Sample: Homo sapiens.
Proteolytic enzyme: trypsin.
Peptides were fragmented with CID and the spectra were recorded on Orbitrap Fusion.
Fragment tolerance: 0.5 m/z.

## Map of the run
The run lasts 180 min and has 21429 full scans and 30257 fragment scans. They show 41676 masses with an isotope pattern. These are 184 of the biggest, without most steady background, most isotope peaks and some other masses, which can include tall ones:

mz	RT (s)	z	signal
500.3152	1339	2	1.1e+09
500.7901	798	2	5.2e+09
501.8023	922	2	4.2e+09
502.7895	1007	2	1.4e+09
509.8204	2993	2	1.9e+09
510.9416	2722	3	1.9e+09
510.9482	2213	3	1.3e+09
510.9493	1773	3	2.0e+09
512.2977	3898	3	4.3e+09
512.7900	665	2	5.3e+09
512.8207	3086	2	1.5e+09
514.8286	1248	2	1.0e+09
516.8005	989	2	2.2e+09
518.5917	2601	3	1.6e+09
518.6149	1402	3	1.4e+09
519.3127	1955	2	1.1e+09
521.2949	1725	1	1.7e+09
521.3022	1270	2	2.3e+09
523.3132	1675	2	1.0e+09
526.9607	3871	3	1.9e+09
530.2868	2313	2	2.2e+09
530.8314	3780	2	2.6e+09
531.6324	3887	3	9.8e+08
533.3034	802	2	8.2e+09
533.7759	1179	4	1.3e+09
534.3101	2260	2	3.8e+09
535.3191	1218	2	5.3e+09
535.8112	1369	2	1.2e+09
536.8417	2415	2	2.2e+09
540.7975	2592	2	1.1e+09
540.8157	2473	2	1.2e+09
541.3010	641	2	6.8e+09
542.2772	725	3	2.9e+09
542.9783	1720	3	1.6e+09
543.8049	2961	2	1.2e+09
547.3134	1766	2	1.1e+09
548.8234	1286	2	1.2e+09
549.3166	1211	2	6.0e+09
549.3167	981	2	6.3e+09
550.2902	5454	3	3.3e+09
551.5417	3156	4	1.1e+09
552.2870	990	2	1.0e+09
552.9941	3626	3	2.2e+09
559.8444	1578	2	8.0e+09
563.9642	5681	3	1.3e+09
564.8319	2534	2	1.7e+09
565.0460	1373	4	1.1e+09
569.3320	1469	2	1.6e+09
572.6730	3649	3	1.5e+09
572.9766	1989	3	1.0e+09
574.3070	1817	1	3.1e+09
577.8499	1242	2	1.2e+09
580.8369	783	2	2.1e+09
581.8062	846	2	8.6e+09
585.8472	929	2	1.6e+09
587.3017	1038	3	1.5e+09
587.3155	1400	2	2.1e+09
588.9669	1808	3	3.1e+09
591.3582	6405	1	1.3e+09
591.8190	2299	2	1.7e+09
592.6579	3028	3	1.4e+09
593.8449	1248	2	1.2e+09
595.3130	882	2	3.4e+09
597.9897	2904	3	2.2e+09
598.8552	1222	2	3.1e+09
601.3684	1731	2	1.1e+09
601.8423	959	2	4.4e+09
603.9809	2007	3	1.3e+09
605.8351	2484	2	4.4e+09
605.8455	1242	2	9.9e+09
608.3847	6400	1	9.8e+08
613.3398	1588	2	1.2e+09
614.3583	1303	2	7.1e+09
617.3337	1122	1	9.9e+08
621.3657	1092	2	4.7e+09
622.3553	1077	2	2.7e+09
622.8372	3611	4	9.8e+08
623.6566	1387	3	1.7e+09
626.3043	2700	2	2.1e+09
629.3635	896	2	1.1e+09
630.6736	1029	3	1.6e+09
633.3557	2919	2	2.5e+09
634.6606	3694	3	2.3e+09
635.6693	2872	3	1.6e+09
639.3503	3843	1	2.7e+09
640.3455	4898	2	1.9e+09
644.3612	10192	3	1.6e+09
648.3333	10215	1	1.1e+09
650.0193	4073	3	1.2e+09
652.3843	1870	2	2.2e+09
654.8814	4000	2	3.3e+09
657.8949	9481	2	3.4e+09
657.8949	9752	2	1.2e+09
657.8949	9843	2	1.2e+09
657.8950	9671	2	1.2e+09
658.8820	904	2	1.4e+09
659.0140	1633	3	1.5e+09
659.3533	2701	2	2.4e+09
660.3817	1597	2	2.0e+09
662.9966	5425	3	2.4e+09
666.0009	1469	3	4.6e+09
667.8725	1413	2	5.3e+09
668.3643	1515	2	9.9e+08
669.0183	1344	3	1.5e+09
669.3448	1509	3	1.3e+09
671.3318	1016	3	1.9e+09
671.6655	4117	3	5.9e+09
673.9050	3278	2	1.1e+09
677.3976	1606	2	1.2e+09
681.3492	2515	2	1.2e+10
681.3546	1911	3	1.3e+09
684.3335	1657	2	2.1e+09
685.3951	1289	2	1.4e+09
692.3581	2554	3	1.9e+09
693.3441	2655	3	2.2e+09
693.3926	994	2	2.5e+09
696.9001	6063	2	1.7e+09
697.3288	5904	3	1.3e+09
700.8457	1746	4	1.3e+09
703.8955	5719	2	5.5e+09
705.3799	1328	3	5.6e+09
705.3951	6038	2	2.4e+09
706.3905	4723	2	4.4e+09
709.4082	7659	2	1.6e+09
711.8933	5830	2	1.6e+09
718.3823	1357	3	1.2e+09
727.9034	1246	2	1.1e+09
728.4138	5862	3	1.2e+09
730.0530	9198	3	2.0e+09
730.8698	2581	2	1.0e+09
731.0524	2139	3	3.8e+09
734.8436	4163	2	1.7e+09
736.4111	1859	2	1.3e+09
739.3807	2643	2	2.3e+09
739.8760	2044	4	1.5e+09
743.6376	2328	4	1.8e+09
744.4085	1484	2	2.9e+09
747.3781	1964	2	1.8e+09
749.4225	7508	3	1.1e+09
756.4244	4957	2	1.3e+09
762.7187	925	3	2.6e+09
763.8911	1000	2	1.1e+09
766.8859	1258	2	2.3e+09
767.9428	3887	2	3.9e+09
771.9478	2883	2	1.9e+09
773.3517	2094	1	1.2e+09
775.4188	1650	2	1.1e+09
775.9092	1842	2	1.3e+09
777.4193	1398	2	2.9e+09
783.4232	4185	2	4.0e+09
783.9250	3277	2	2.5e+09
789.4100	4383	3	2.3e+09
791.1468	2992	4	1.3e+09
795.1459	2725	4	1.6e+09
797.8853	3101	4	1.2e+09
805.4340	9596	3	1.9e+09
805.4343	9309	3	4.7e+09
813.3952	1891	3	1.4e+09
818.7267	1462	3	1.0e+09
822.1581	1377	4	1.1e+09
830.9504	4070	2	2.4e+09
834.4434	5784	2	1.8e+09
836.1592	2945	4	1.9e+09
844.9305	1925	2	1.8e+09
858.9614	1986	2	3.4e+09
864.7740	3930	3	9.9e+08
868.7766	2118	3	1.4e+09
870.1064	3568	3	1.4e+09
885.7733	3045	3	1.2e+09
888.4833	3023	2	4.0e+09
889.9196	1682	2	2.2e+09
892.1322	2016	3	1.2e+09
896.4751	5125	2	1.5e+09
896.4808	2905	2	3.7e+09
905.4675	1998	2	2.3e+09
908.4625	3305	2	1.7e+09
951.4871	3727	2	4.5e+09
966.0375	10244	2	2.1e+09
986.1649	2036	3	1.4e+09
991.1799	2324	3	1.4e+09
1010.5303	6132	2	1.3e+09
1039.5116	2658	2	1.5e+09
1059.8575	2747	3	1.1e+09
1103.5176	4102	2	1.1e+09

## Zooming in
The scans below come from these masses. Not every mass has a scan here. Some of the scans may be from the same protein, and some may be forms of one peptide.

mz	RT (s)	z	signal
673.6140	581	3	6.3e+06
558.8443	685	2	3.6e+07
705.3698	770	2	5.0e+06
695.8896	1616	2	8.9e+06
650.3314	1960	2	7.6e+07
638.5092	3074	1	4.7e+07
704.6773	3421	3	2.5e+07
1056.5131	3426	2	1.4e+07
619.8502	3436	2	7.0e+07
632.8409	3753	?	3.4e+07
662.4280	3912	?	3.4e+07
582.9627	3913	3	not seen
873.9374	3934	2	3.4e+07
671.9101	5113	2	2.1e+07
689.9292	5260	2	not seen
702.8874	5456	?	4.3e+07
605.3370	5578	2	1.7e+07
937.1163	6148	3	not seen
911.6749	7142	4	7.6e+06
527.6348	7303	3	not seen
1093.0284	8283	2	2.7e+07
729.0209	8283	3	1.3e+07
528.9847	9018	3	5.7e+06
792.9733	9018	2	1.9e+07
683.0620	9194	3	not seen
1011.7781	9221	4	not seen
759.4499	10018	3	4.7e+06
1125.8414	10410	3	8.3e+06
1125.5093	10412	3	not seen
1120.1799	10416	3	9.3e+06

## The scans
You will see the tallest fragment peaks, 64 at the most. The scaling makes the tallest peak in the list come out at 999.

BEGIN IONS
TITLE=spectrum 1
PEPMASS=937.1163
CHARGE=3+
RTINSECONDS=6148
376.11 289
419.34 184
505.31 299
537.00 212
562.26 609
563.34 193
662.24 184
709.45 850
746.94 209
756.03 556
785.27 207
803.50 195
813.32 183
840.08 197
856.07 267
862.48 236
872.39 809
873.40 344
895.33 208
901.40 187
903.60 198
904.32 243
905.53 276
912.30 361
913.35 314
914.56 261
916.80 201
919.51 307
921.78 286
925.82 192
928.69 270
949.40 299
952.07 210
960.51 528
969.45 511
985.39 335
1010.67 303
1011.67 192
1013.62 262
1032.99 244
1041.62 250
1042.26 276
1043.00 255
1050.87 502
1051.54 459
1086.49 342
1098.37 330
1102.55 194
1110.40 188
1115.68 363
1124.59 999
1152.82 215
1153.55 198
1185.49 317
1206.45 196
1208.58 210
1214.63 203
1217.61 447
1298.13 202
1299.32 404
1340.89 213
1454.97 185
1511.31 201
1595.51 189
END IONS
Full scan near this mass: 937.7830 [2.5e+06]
Assignment: DHEDSSLQWSNPAQQTLYFGEK(tmt)
ID confidence: 0.99
From: Cell adhesion molecule 3 (CADM3, Q8N126)
Explained peaks:
* 376.11 = y(1)
* 505.31 = y(2)
* 562.26 = y(3)
* 563.34 = y(3) iso1
* 709.45 = y(4)
* 746.94 = y(11)-H2O^2
* 756.03 = y(11)^2
* 813.32 = y(12)^2
* 862.48 = b(15)^2
* 872.39 = y(5)
* 873.40 = y(5) iso1
* 895.33 = b(8)-NH3
* 912.30 = b(8)
* 949.40 = y(14)^2
* 960.51 = b(17)-H2O^2
* 969.45 = b(17)^2
* 985.39 = y(6)
* 1013.62 = y(15)^2
* 1050.87 = b(18)^2
* 1086.49 = y(7)
* 1098.37 = b(9)
* 1124.59 = b(19)^2
* 1152.82 = b(20)^2
* 1185.49 = b(10)
* 1208.58 = b(21)-H2O^2
* 1214.63 = y(8) or y(19)^2
* 1217.61 = b(21)^2
* 1299.32 = b(11)
* 1595.51 = b(14)

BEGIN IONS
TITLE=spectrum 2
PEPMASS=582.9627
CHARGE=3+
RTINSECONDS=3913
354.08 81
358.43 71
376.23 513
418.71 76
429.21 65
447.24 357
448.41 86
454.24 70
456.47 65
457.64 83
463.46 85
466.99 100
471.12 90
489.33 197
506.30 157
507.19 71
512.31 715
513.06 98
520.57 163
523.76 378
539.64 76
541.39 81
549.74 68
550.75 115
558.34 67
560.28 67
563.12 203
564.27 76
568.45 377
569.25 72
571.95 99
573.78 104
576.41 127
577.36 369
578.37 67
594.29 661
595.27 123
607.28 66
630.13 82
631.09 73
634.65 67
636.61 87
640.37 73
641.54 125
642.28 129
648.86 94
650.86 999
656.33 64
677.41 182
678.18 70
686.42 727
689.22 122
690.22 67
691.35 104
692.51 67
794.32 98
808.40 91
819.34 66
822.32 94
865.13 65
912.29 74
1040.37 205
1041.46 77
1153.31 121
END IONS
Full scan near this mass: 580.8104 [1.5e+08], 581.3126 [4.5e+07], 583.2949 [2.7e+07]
Assignment: HPESNTAGMDIFAK(tmt)
ID confidence: 0.99
From: Chloride intracellular channel protein 4 (CLIC4, Q9Y696)
Explained peaks:
* 376.23 = y(1)
* 429.21 = y(2)-H2O
* 447.24 = y(2)
* 448.41 = y(2) iso1
* 454.24 = b(9)-H2O^2
* 463.46 = b(9)^2
* 520.57 = b(10)^2
* 541.39 = y(8)^2
* 568.45 = b(11)-H2O^2
* 577.36 = b(11)^2
* 594.29 = y(3)
* 595.27 = y(3) iso1
* 648.86 = y(10)^2
* 650.86 = b(12)^2
* 677.41 = b(13)-H2O^2
* 686.42 = b(13)^2
* 794.32 = b(8)
* 822.32 = y(5)
* 1040.37 = b(10)
* 1041.46 = b(10) iso1
* 1153.31 = b(11)

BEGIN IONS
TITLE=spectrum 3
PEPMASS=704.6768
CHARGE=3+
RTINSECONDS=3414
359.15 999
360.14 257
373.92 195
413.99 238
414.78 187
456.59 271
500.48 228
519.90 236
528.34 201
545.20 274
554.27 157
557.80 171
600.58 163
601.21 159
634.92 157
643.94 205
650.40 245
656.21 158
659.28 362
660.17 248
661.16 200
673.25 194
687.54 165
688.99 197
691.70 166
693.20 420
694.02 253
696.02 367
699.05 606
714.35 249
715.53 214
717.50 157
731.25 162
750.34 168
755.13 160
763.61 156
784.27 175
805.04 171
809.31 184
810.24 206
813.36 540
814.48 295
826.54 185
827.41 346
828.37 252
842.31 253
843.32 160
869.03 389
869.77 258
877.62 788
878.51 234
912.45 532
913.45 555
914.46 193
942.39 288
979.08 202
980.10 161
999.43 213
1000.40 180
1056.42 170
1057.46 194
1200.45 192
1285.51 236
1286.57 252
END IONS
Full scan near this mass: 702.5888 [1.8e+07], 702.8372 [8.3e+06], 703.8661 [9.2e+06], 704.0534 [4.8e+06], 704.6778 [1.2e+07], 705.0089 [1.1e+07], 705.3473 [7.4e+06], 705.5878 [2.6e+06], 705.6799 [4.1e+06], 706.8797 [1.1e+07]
Assignment: (tmt)-ASYYVVSGNDPANGEPSR
ID confidence: 0.99
From: Microtubule-associated protein 1A (MAP1A, P78559)
Explained peaks:
* 359.15 = y(3)
* 360.14 = y(3) iso1
* 545.20 = y(5)
* 601.21 = y(12)^2
* 650.40 = y(13)^2
* 659.28 = y(6)
* 691.70 = b(11)^2
* 714.35 = b(4)
* 784.27 = b(13)^2
* 809.31 = y(8)-H2O
* 813.36 = b(5)
* 814.48 = b(5) iso1
* 827.41 = y(8)
* 877.62 = b(15)^2
* 912.45 = b(6)
* 942.39 = y(9)
* 999.43 = b(7)
* 1056.42 = y(10) or b(8)
* 1200.45 = y(12)
* 1285.51 = b(10)

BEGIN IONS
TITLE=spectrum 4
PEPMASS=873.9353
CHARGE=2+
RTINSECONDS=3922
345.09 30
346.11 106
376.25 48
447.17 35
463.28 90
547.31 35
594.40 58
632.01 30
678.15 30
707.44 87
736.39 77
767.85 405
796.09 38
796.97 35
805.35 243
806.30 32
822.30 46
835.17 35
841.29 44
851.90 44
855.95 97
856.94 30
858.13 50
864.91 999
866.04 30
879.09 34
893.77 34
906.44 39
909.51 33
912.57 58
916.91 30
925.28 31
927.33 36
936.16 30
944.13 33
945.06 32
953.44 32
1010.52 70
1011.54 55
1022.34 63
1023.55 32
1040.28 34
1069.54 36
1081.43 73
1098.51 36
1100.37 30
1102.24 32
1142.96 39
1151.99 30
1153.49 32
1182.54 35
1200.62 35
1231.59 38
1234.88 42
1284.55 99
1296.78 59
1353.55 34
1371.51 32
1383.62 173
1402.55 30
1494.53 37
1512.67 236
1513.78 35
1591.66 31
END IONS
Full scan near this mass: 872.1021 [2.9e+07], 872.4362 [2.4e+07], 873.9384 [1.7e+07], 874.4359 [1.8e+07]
Same neutral mass as scan 2, at another charge and at about the same time. The peaks in common include scan 2's b(9)^2, b(10), b(11), y(1), y(2), y(3) and y(5).
Assignment: HPESNTAGMDIFAK(tmt)
ID confidence: 0.99
From: Chloride intracellular channel protein 4 (CLIC4, Q9Y696)
Explained peaks:
* 346.11 = b(3)-H2O
* 376.25 = y(1)
* 447.17 = y(2)
* 463.28 = b(9)^2
* 547.31 = b(5)-H2O
* 594.40 = y(3)
* 707.44 = y(4)
* 805.35 = y(13)^2 or y(5)-NH3
* 822.30 = y(5)
* 864.91 = precursor-H2O^2
* 925.28 = b(9)
* 953.44 = y(6)
* 1010.52 = y(7)
* 1011.54 = y(7) iso1
* 1022.34 = b(10)-H2O
* 1040.28 = b(10)
* 1081.43 = y(8)
* 1153.49 = b(11)
* 1182.54 = y(9)
* 1296.78 = y(10)
* 1353.55 = b(13)-H2O
* 1371.51 = b(13)
* 1383.62 = y(11)
* 1512.67 = y(12)
* 1513.78 = y(12) iso1

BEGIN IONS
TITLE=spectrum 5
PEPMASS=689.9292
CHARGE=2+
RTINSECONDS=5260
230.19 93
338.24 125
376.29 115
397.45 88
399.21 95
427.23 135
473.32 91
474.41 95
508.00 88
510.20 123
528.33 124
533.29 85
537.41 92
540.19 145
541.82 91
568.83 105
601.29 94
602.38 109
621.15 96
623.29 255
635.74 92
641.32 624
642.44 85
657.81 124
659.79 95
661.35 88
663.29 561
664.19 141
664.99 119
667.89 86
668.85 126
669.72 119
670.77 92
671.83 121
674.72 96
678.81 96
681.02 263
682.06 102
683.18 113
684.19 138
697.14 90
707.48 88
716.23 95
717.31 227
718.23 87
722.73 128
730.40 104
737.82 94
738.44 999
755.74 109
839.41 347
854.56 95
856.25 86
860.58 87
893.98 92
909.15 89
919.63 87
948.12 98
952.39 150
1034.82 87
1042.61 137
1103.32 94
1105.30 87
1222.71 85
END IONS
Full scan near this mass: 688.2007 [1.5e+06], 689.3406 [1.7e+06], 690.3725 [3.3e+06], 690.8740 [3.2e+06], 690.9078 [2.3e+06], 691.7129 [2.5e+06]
Assignment: LEAIITPPPAK(tmt)
ID confidence: 0.99
From: Core histone macro-H2A.1 (MACROH2A1, O75367)
Explained peaks:
* 376.29 = y(1)
* 399.21 = a(4)
* 427.23 = b(4)
* 533.29 = y(8)^2
* 540.19 = b(5)
* 568.83 = y(9)^2
* 623.29 = b(6)-H2O or y(4)-H2O
* 641.32 = y(4) or b(6)
* 681.02 = precursor-H2O^2
* 738.44 = y(5)
* 839.41 = y(6)
* 952.39 = y(7)

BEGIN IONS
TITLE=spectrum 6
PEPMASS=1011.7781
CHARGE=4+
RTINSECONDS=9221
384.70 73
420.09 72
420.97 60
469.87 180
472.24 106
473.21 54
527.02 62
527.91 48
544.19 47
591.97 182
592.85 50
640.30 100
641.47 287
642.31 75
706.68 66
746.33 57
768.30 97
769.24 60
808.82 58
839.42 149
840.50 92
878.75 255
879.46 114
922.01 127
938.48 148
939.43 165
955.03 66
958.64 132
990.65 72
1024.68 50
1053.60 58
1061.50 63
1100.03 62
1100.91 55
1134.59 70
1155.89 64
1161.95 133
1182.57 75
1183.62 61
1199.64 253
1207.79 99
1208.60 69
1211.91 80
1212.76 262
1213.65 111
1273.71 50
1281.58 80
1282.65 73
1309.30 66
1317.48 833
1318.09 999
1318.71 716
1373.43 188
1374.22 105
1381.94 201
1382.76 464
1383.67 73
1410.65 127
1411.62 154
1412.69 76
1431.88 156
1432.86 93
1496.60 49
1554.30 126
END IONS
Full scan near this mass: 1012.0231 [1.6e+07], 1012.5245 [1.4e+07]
Assignment: (tmt)-IEPAQAVDEVEPLPEDYYTRPVNLTEVTTLQQR picked at isotope +1
ID confidence: 0.30
From: Dynactin subunit 4 (DCTN4, Q9UJW0), if the peptide is right
Explained peaks:
* 469.87 = b(7)^2
* 472.24 = b(2)
* 544.19 = y(4)
* 591.97 = b(9)^2
* 640.30 = b(4)
* 641.47 = b(10)^2
* 746.33 = y(6)
* 768.30 = b(5)
* 769.24 = b(5) iso1
* 839.42 = b(6)
* 840.50 = b(6) iso1
* 878.75 = y(22)^3 or y(15)^2
* 938.48 = b(7)
* 1053.60 = b(8)
* 1182.57 = b(9)
* 1183.62 = b(9) iso1
* 1211.91 = y(20)^2
* 1281.58 = b(10)
* 1282.65 = b(10) iso1
* 1317.48 = y(22)^2
* 1381.94 = y(23)^2
* 1382.76 = a(11)
* 1410.65 = b(11)

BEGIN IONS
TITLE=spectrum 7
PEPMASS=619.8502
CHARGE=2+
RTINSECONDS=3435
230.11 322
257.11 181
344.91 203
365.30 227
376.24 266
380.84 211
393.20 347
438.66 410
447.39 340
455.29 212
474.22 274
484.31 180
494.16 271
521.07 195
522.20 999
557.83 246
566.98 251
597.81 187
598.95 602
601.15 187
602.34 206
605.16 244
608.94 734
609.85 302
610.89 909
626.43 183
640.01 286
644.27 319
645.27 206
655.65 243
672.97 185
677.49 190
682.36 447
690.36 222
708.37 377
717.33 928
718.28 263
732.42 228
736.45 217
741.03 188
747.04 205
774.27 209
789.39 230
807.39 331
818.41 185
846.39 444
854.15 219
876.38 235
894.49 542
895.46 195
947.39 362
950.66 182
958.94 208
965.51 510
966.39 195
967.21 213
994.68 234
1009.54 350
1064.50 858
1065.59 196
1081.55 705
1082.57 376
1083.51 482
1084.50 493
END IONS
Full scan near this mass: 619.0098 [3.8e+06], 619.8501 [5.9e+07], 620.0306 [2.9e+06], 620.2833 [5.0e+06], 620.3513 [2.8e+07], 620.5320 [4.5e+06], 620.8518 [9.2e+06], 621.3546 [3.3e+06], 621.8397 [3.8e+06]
Assignment: (tmt)-YEVSVSAVR
ID confidence: 0.99
From: Tenascin-R (TNR, Q92752)
Explained peaks:
* 257.11 = y(2)-NH3 or y(5)-H2O^2
* 365.30 = a(1)
* 393.20 = b(1)
* 494.16 = a(2)
* 522.20 = b(2)
* 610.89 = precursor-H2O^2
* 690.36 = b(4)-H2O
* 708.37 = b(4)
* 717.33 = y(7)
* 718.28 = y(7) iso1
* 789.39 = b(5)-H2O
* 807.39 = b(5)
* 846.39 = y(8)
* 876.38 = b(6)-H2O
* 894.49 = b(6)
* 895.46 = b(6) iso1
* 965.51 = b(7)
* 966.39 = b(7) iso1
* 1064.50 = b(8)
* 1065.59 = b(8) iso1

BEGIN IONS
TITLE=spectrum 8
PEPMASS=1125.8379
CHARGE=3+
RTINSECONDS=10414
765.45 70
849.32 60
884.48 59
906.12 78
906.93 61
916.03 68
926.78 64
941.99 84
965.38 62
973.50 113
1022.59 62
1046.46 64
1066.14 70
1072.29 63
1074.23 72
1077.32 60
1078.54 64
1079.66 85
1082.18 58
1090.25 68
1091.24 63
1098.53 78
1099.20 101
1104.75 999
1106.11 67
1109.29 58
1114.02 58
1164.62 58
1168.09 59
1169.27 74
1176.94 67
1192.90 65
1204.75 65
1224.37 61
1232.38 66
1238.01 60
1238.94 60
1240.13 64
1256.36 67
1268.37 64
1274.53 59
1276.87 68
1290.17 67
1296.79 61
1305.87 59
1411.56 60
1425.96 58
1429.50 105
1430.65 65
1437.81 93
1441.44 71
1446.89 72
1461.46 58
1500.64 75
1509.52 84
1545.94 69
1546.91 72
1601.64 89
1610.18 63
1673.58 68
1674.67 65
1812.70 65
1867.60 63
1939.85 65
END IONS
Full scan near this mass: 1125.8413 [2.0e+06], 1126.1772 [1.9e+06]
Assignment: (tmt)-MTEEEVEM(ox)LVAGHEDSNGC(cam)IN(deam)YEAFVR
ID confidence: 0.50
Not ruled out: (tmt)-M(ox)TEEEVEMLVAGHEDSN(deam)GC(cam)INYEAFVR (0.20); (tmt)-M(ox)TEEEVEMLVAGHEDSNGC(cam)IN(deam)YEAFVR (0.05)
From: Myosin light polypeptide 6 (MYL6, P60660), if the peptide is right
Explained peaks (first sequence):
* 849.32 = b(5)
* 916.03 = b(14)^2
* 973.50 = b(15)^2
* 1296.79 = b(21)^2
* 1601.64 = b(26)^2
* 1939.85 = y(17)

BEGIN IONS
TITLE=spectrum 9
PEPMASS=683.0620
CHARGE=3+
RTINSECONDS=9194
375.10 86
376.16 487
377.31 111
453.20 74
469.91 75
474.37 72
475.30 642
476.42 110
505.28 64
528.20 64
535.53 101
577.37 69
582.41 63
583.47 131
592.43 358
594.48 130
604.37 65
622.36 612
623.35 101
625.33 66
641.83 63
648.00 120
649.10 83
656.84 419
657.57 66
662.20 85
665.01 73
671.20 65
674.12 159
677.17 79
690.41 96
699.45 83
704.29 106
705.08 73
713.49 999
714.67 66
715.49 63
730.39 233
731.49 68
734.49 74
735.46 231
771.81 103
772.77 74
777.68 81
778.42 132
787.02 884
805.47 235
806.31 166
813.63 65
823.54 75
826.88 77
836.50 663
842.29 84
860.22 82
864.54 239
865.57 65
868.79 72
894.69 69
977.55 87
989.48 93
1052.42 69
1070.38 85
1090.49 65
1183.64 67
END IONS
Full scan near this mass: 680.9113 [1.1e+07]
Assignment: EEDK(tmt)EPLIELFVK(tmt)
ID confidence: 0.99
From: Chloride intracellular channel protein 4 (CLIC4, Q9Y696)
Explained peaks:
* 376.16 = y(1)
* 377.31 = y(1) iso1
* 475.30 = y(2)
* 476.42 = y(2) iso1
* 583.47 = b(8)-H2O^2
* 592.43 = b(8)^2
* 594.48 = y(8)^2
* 604.37 = y(3)-H2O
* 622.36 = y(3)
* 623.35 = y(3) iso1
* 648.00 = b(9)-H2O^2
* 656.84 = b(9)^2
* 704.29 = b(10)-H2O^2
* 713.49 = b(10)^2
* 735.46 = y(4)
* 787.02 = b(11)^2
* 836.50 = b(12)^2
* 842.29 = b(5)-H2O
* 864.54 = y(5)
* 865.57 = y(5) iso1
* 977.55 = y(6)
* 1070.38 = b(7)
* 1183.64 = b(8)

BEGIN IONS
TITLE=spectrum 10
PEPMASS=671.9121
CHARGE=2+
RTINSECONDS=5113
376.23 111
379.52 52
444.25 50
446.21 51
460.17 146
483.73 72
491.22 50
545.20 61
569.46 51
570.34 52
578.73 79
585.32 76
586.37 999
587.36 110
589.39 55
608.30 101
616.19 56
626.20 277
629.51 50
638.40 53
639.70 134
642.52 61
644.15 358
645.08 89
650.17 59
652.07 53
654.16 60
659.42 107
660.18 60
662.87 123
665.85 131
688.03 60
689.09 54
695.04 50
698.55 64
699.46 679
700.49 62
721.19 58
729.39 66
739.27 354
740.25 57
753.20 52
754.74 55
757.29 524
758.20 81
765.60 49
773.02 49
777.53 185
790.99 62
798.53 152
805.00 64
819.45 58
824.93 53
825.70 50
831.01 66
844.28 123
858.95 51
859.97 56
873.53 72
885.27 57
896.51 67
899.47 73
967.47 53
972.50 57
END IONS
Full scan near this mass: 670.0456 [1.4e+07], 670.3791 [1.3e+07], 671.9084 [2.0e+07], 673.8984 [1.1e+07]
Assignment: SVQETVLPIK(tmt)
ID confidence: 0.99
From: Methyl-CpG-binding protein 2 (MECP2, P51608)
Explained peaks:
* 376.23 = y(1)
* 444.25 = b(4)
* 545.20 = b(5)
* 586.37 = y(3)
* 587.36 = y(3) iso1
* 626.20 = b(6)-H2O
* 644.15 = b(6)
* 645.08 = b(6) iso1
* 662.87 = precursor-H2O^2
* 699.46 = y(4)
* 700.49 = y(4) iso1
* 729.39 = a(7)
* 739.27 = b(7)-H2O
* 757.29 = b(7)
* 758.20 = b(7) iso1
* 798.53 = y(5)
* 967.47 = b(9)

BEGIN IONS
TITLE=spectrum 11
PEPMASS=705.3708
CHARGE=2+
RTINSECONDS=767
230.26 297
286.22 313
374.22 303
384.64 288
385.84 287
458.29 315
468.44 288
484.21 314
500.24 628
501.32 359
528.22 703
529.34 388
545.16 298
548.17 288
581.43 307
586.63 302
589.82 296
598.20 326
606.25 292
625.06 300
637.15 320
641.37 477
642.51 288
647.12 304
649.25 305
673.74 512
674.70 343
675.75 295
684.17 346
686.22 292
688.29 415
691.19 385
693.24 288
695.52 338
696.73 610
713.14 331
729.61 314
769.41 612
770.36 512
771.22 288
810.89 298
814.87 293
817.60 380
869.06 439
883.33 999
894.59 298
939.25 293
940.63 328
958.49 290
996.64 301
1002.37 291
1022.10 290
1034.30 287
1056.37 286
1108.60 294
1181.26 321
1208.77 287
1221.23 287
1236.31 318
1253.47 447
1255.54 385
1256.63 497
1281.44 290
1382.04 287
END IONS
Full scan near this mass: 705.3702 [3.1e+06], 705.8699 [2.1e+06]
Assignment: none found

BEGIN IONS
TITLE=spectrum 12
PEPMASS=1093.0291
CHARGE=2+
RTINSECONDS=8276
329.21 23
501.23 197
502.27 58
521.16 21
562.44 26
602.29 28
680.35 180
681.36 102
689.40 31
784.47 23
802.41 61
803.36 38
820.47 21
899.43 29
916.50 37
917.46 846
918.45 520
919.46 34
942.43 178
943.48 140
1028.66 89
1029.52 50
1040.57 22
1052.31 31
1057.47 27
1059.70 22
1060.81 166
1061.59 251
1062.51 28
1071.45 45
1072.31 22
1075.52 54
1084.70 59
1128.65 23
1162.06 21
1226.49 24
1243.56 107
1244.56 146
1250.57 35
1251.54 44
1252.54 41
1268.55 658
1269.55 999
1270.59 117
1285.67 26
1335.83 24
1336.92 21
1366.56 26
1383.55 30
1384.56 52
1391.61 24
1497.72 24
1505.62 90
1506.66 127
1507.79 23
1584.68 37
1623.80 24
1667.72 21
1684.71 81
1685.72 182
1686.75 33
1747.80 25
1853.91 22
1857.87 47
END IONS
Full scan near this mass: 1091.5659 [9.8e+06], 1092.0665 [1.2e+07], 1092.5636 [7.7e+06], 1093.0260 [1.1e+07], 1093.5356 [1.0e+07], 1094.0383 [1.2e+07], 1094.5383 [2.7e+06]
Assignment: (tmt)-VGDTSLDPNDFDFTVTGR
ID confidence: 0.99
From: Methyl-CpG-binding protein 2 (MECP2, P51608)
Explained peaks:
* 329.21 = b(1)
* 501.23 = b(3)
* 502.27 = b(3) iso1
* 602.29 = b(4)
* 680.35 = y(6)
* 681.36 = y(6) iso1
* 689.40 = b(5)
* 784.47 = b(6)-H2O
* 802.41 = b(6)
* 803.36 = b(6) iso1
* 899.43 = b(7)-H2O
* 917.46 = b(7)
* 918.45 = b(7) iso1
* 942.43 = y(8)
* 1057.47 = y(9)
* 1128.65 = b(9)
* 1226.49 = b(10)-NH3
* 1243.56 = b(10)
* 1250.57 = y(11)-H2O
* 1251.54 = y(11)-NH3
* 1252.54 = y(11)-NH3 iso1
* 1268.55 = y(11)
* 1366.56 = y(12)-NH3
* 1383.55 = y(12)
* 1505.62 = b(12)
* 1667.72 = y(15)-NH3
* 1684.71 = y(15)

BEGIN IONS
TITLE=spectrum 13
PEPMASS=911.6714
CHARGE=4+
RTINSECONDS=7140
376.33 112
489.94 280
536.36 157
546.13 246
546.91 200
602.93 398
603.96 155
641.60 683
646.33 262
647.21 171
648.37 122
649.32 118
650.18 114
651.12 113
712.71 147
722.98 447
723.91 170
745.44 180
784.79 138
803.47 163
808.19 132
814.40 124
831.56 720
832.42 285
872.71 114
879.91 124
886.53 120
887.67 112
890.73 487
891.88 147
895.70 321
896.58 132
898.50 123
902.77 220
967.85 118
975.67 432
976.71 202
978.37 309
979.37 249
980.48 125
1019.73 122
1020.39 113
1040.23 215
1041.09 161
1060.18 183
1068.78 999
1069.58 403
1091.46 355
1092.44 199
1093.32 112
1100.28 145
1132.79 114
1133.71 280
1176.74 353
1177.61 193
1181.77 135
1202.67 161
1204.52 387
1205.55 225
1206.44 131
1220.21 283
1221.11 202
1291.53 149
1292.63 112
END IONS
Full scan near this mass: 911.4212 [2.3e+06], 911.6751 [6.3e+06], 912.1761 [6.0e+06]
Assignment: (tmt)-C(cam)EEC(cam)GLLLSSEGEC(cam)QGC(cam)YPLDGHILC(cam)K(tmt) picked at isotope +1
ID confidence: 0.45
Not ruled out: (tmt)-C(cam)EEC(cam)GLLLSSEGEC(cam)Q(deam)GC(cam)YPLDGHILC(cam)K(tmt) (0.35)
From: Thyroid receptor-interacting protein 6 (TRIP6, Q15654)
Explained peaks (first sequence):
* 376.33 = y(1)
* 536.36 = y(2)
* 602.93 = b(8)^2
* 641.60 = y(9)^2
* 722.98 = y(10)^2
* 808.19 = b(4)
* 831.56 = y(12)^2
* 895.70 = y(13)^2
* 975.67 = y(14)^2
* 978.37 = b(6)
* 1040.23 = y(15)^2
* 1068.78 = y(16)^2
* 1091.46 = b(7)
* 1092.44 = b(7) iso1
* 1100.28 = b(17)^2
* 1176.74 = y(18)^2
* 1181.77 = b(18)^2
* 1204.52 = b(8)
* 1205.55 = b(8) iso1
* 1220.21 = y(19)^2
* 1291.53 = b(9)
* 1292.63 = b(9) iso1

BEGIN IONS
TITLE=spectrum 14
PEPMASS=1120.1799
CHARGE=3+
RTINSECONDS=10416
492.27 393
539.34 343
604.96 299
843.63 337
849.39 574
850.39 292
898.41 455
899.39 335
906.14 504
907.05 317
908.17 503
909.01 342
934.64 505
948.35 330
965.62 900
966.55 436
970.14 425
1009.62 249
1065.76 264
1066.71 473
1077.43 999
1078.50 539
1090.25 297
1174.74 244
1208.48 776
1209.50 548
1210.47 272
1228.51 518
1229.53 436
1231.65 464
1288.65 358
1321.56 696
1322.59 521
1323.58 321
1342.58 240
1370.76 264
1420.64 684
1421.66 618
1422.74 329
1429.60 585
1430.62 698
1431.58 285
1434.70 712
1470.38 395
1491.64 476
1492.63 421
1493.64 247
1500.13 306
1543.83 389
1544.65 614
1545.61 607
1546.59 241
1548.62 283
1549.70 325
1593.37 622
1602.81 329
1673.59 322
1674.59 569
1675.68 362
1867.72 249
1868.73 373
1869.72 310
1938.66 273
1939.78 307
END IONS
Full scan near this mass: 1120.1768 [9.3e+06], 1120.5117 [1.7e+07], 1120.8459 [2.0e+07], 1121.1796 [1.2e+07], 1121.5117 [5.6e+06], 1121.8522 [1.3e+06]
Assignment: (tmt)-MTEEEVEMLVAGHEDSNGC(cam)INYEAFVR
ID confidence: 0.99
From: Myosin light polypeptide 6 (MYL6, P60660)
Explained peaks:
* 492.27 = y(4)
* 843.63 = b(13)^2
* 849.39 = b(5)
* 850.39 = b(5) iso1
* 898.41 = y(7)
* 899.39 = y(7) iso1
* 906.14 = y(15)^2
* 908.17 = b(14)^2
* 934.64 = y(16)^2
* 948.35 = b(6)
* 965.62 = b(15)^2
* 970.14 = y(17)^2
* 1065.76 = b(17)^2
* 1077.43 = b(7)
* 1078.50 = b(7) iso1
* 1174.74 = b(19)^2
* 1208.48 = b(8)
* 1209.50 = b(8) iso1
* 1228.51 = y(10)
* 1229.53 = y(10) iso1
* 1321.56 = b(9)
* 1322.59 = b(9) iso1
* 1342.58 = y(11)
* 1420.64 = b(10)
* 1421.66 = b(10) iso1
* 1429.60 = y(12)
* 1491.64 = b(11)
* 1492.63 = b(11) iso1
* 1500.13 = y(26)^2
* 1544.65 = y(13)
* 1545.61 = y(13) iso1
* 1548.62 = b(12)
* 1549.70 = b(12) iso1
* 1673.59 = y(14)
* 1867.72 = y(16)
* 1938.66 = y(17)
* 1939.78 = y(17) iso1

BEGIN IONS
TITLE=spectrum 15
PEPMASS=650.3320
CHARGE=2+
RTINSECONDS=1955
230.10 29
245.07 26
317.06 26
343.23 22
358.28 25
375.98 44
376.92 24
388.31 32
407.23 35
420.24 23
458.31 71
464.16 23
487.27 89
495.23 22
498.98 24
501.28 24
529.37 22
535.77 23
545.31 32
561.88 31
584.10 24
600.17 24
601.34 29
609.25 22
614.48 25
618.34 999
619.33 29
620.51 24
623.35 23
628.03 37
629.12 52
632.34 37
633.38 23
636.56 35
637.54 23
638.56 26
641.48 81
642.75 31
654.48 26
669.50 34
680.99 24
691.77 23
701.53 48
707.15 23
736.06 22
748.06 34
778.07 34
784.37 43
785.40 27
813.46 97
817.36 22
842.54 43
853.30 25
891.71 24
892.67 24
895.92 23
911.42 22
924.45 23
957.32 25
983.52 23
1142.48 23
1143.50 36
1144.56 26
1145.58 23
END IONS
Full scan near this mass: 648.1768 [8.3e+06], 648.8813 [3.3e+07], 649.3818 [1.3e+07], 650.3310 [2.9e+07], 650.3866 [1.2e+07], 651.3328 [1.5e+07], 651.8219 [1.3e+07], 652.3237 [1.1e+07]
Assignment: no reliable match

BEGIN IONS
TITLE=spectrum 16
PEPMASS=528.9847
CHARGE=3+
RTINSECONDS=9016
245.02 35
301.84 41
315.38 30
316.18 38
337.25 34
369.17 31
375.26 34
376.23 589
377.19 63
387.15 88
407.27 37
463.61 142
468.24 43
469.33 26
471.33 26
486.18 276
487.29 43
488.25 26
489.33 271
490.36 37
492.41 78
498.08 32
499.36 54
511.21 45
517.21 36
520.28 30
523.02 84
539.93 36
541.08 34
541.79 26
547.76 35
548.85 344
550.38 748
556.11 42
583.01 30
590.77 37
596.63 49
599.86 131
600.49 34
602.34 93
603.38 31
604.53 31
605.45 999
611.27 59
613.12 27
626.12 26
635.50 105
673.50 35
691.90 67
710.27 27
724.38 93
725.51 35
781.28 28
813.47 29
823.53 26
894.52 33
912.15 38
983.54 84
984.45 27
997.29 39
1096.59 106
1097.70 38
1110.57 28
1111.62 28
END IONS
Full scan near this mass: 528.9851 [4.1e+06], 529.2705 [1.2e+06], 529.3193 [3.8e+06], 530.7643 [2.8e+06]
Assignment: SDLAVPSELALLK(tmt)
ID confidence: 0.99
From: Galectin-3-binding protein (LGALS3BP, Q08380)
Explained peaks:
* 316.18 = b(3)
* 337.25 = y(4)^2
* 369.17 = b(4)-H2O
* 376.23 = y(1)
* 377.19 = y(1) iso1
* 387.15 = b(4)
* 468.24 = b(5)-H2O
* 471.33 = y(2)-H2O
* 486.18 = b(5)
* 487.29 = b(5) iso1
* 489.33 = y(2)
* 490.36 = y(2) iso1
* 523.02 = precursor-H2O^3
* 548.85 = b(11)^2
* 550.38 = y(8)^2
* 599.86 = y(9)^2
* 602.34 = y(3)
* 603.38 = y(3) iso1
* 605.45 = b(12)^2
* 635.50 = y(10)^2
* 673.50 = y(4)
* 691.90 = y(11)^2
* 983.54 = b(10)
* 984.45 = b(10) iso1
* 1096.59 = b(11)
* 1097.70 = b(11) iso1

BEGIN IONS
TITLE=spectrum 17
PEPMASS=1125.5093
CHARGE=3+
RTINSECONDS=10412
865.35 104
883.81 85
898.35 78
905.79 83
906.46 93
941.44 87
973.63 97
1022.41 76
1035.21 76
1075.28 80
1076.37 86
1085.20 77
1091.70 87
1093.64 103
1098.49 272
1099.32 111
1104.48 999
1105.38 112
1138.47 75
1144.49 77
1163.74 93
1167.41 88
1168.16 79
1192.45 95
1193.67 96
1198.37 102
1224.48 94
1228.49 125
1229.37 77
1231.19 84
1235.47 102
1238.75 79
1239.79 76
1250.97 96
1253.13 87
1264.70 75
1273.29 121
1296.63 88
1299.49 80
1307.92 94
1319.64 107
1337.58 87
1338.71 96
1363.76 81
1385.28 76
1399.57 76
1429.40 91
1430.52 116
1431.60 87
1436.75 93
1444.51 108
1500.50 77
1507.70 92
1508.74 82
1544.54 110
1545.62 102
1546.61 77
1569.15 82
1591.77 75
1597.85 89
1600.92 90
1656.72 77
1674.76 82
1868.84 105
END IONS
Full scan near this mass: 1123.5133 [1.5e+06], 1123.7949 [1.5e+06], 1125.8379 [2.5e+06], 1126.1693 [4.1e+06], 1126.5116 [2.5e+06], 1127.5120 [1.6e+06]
Relative to scan 14, this peptide measures about 15.99 Da heavier. The peaks in common include that scan's y(7), y(10), y(12), y(13) and y(15)^2. Shifted by that mass: that scan's b(5) to 865.35, b(8) to 1224.48, b(9) to 1337.58, b(10) to 1436.75, b(11) to 1507.70.
Assignment: (tmt)-M(ox)TEEEVEMLVAGHEDSNGC(cam)INYEAFVR
ID confidence: 0.98
From: Myosin light polypeptide 6 (MYL6, P60660)
Explained peaks:
* 865.35 = b(5)
* 898.35 = y(7)
* 905.79 = y(15)^2
* 973.63 = b(15)^2
* 1093.64 = b(7) or b(18)-H2O^2
* 1224.48 = b(8)
* 1228.49 = y(10)
* 1229.37 = y(10) iso1
* 1319.64 = b(9)-H2O
* 1337.58 = b(9)
* 1429.40 = y(12)
* 1436.75 = b(10)
* 1507.70 = b(11)
* 1508.74 = b(11) iso1
* 1544.54 = y(13)
* 1545.62 = y(13) iso1
* 1591.77 = b(26)-H2O^2
* 1600.92 = b(26)^2
* 1656.72 = y(14)-NH3

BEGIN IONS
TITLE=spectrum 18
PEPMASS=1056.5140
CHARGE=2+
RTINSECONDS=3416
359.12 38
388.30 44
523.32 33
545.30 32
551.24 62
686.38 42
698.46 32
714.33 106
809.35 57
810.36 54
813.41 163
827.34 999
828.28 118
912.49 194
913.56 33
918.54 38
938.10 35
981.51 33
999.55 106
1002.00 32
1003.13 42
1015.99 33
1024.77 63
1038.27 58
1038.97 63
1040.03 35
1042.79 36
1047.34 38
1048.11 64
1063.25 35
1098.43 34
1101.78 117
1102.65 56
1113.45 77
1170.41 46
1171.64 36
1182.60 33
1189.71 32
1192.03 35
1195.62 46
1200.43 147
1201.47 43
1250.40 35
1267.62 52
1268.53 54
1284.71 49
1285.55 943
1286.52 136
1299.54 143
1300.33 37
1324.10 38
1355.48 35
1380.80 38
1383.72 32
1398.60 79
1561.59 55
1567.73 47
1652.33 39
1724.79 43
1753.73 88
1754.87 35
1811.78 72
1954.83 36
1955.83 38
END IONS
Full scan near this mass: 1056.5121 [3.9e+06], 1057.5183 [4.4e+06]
Same neutral mass as scan 3, at another charge and at about the same time. The peaks in common include that scan's b(5), b(6), b(7), b(10), y(3), y(5), y(8) and y(12).
Assignment: (tmt)-ASYYVVSGNDPANGEPSR
ID confidence: 0.99
From: Microtubule-associated protein 1A (MAP1A, P78559)
Explained peaks:
* 359.12 = y(3)
* 388.30 = b(2)
* 523.32 = a(3)
* 545.30 = y(5)
* 551.24 = b(3)
* 686.38 = a(4)
* 714.33 = b(4)
* 809.35 = y(8)-H2O
* 813.41 = b(5)
* 827.34 = y(8)
* 828.28 = y(8) iso1
* 912.49 = b(6)
* 913.56 = b(6) iso1
* 981.51 = b(7)-H2O
* 999.55 = b(7)
* 1113.45 = y(11)
* 1170.41 = b(9)
* 1182.60 = y(12)-H2O
* 1200.43 = y(12)
* 1201.47 = y(12) iso1
* 1267.62 = b(10)-H2O
* 1268.53 = b(10)-NH3
* 1285.55 = b(10)
* 1286.52 = b(10) iso1
* 1299.54 = y(13)
* 1398.60 = y(14)
* 1561.59 = y(15)
* 1567.73 = b(13)
* 1724.79 = y(16)
* 1753.73 = b(15)
* 1754.87 = b(15) iso1
* 1811.78 = y(17)

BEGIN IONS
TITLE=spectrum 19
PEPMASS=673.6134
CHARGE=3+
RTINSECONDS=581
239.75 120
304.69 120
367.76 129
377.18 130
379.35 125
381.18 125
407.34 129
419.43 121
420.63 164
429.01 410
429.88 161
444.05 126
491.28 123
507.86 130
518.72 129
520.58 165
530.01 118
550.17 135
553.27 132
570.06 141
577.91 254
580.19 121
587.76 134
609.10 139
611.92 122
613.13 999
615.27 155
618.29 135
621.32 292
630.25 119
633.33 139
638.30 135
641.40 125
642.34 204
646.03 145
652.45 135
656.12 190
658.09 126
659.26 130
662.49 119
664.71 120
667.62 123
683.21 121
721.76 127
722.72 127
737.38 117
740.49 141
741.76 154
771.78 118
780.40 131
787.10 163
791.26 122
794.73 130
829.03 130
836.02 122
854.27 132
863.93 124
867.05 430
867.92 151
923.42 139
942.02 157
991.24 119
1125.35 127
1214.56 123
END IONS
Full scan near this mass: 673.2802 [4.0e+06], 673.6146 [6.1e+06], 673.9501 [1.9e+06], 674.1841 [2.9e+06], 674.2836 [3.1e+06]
Assignment: unidentified

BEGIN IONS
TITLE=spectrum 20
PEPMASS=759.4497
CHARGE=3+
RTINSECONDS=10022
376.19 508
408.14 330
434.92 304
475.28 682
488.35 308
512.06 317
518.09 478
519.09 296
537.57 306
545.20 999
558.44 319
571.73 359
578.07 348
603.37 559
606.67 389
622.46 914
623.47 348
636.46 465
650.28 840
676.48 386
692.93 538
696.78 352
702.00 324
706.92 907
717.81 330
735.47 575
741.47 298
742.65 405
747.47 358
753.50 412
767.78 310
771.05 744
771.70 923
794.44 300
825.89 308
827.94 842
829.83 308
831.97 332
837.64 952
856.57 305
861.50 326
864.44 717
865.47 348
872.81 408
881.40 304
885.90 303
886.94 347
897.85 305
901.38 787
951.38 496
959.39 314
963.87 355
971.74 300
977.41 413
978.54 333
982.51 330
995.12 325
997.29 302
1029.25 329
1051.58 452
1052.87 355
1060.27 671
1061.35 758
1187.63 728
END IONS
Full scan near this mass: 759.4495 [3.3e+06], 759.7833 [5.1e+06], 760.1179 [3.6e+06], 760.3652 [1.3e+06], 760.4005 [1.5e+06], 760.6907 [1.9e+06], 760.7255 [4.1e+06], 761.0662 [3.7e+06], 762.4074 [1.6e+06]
Against scan 9, this peptide measures about 229.16 Da heavier. Shared peaks include that scan's y(1), y(2), y(3), y(4) and y(5). Shifted by that mass, divided by the ion's charge: that scan's b(8)^2 to 706.92, b(10)^2 to 827.94, b(11)^2 to 901.38.
Assignment: (tmt)-EEDK(tmt)EPLIELFVK(tmt)
ID confidence: 0.99
From: Chloride intracellular channel protein 4 (CLIC4, Q9Y696)
Explained peaks:
* 376.19 = y(1)
* 475.28 = y(2)
* 622.46 = y(3)
* 623.47 = y(3) iso1
* 650.28 = b(7)^2
* 706.92 = b(8)^2
* 735.47 = y(4)
* 753.50 = precursor-H2O^3
* 827.94 = b(10)^2
* 837.64 = y(10)^2
* 864.44 = y(5)
* 865.47 = y(5) iso1
* 901.38 = b(11)^2
* 1187.63 = y(8)

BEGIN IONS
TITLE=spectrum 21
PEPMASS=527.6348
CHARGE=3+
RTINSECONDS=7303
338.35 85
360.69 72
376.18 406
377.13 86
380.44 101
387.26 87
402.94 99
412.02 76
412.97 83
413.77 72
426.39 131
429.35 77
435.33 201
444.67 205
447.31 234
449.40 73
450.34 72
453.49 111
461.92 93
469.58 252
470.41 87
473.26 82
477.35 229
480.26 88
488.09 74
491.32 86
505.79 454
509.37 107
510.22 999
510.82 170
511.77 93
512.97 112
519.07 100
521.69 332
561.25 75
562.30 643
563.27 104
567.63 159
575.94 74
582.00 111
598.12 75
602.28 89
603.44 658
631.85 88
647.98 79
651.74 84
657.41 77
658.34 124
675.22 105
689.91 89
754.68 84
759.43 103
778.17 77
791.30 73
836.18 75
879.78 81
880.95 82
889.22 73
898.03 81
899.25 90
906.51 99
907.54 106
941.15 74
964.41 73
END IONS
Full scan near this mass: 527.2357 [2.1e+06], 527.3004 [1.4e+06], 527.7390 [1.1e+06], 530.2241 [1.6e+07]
Assignment: (tmt)-DDVVTFIDAK(tmt)
ID confidence: 0.99
From: THO complex subunit 3 (THOC3, Q96J01)
Explained peaks:
* 338.35 = y(4)^2
* 376.18 = y(1)
* 377.13 = y(1) iso1
* 380.44 = b(5)^2
* 412.02 = y(5)^2
* 429.35 = y(2)-H2O
* 447.31 = y(2)
* 510.22 = b(7)^2
* 521.69 = precursor-H2O^3
* 561.25 = y(8)^2
* 562.30 = y(3)
* 563.27 = y(3) iso1
* 603.44 = b(9)^2
* 657.41 = y(4)-H2O
* 658.34 = b(4)
* 759.43 = b(5)
* 906.51 = b(6) or y(6)-NH3

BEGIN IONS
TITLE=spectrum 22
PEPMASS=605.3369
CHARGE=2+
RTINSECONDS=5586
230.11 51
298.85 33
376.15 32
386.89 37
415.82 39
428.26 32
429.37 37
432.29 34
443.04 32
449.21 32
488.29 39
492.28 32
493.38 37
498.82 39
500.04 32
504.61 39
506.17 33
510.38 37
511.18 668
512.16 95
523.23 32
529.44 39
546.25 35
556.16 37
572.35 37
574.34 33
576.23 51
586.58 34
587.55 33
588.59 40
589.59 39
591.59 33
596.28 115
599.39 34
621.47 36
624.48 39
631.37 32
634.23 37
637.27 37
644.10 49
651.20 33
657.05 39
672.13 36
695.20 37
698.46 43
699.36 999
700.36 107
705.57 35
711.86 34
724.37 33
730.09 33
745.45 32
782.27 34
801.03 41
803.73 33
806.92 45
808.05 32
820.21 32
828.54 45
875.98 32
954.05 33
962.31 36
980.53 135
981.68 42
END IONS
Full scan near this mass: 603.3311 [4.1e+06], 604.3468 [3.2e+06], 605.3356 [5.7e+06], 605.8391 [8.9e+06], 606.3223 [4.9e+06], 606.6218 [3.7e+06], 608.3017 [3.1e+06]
Assignment: no confident match

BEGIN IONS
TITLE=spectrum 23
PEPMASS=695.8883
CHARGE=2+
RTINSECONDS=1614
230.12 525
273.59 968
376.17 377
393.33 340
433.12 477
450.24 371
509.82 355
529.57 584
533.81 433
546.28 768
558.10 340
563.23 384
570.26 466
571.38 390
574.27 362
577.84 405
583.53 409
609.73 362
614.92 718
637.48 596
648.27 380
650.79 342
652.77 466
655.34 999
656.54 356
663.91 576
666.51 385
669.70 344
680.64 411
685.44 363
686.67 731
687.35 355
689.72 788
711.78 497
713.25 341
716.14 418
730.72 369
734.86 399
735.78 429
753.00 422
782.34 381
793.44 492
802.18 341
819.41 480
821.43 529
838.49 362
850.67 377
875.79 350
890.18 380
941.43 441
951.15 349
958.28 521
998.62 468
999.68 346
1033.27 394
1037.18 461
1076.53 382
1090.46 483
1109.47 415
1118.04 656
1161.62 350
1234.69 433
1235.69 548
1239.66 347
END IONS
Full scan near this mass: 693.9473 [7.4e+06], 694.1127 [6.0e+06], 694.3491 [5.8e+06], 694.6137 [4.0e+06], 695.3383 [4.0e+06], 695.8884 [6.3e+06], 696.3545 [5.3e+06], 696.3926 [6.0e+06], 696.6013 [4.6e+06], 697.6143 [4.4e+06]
Assignment: (tmt)-YGIEEHGK(tmt)
ID confidence: 0.90
From: Gap junction alpha-1 protein (GJA1, P17302)
Explained peaks:
* 376.17 = y(1)
* 393.33 = b(1)
* 433.12 = y(2)
* 450.24 = b(2)
* 563.23 = b(3)
* 570.26 = y(3)
* 686.67 = precursor-H2O^2
* 821.43 = b(5)
* 941.43 = y(6)
* 958.28 = b(6)
* 998.62 = y(7)
* 999.68 = y(7) iso1

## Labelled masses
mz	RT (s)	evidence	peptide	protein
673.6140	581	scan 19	no label	-
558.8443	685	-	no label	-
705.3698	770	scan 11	no label	-
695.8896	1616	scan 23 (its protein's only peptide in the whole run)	(tmt)-YGIEEHGK(tmt)	GJA1 (rests on one peptide)
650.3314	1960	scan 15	no label	-
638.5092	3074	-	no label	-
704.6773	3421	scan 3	(tmt)-ASYYVVSGNDPANGEPSR	MAP1A
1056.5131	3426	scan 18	(tmt)-ASYYVVSGNDPANGEPSR	MAP1A
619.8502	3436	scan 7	(tmt)-YEVSVSAVR	TNR
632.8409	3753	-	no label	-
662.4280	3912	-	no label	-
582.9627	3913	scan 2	HPESNTAGMDIFAK(tmt)	CLIC4
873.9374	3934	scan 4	HPESNTAGMDIFAK(tmt)	CLIC4
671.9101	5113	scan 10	SVQETVLPIK(tmt)	MECP2
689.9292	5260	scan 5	LEAIITPPPAK(tmt)	MACROH2A1
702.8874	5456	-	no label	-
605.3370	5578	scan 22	no label	-
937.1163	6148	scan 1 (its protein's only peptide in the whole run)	DHEDSSLQWSNPAQQTLYFGEK(tmt)	CADM3 (rests on one peptide)
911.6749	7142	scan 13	(tmt)-C(cam)EEC(cam)GLLLSSEGEC(cam)QGC(cam)YPLDGHILC(cam)K(tmt) picked at isotope +1 (uncertain)	TRIP6
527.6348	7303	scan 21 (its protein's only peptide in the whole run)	(tmt)-DDVVTFIDAK(tmt)	THOC3 (rests on one peptide)
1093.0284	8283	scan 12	(tmt)-VGDTSLDPNDFDFTVTGR	MECP2
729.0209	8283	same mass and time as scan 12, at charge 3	(tmt)-VGDTSLDPNDFDFTVTGR	MECP2
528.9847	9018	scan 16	SDLAVPSELALLK(tmt)	LGALS3BP
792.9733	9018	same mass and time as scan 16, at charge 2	SDLAVPSELALLK(tmt)	LGALS3BP
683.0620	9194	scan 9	EEDK(tmt)EPLIELFVK(tmt)	CLIC4
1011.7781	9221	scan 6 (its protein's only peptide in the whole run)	(tmt)-IEPAQAVDEVEPLPEDYYTRPVNLTEVTTLQQR picked at isotope +1 (only a guess)	DCTN4, if the peptide is right (rests on one peptide)
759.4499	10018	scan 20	(tmt)-EEDK(tmt)EPLIELFVK(tmt)	CLIC4
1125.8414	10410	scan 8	(tmt)-MTEEEVEM(ox)LVAGHEDSNGC(cam)IN(deam)YEAFVR (uncertain)	MYL6, if the peptide is right
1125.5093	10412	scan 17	(tmt)-M(ox)TEEEVEMLVAGHEDSNGC(cam)INYEAFVR	MYL6
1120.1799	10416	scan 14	(tmt)-MTEEEVEMLVAGHEDSNGC(cam)INYEAFVR	MYL6

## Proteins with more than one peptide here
- Scans 2, 4, 9 and 20: 2 peptides of Chloride intracellular channel protein 4 (CLIC4, Q9Y696). These scans cover residues 12-24 and 111-124 of its 253 residues.
- Scans 10 and 12: 2 peptides of Methyl-CpG-binding protein 2 (MECP2, P51608). These scans cover residues 145-162 and 295-304 of its 486 residues.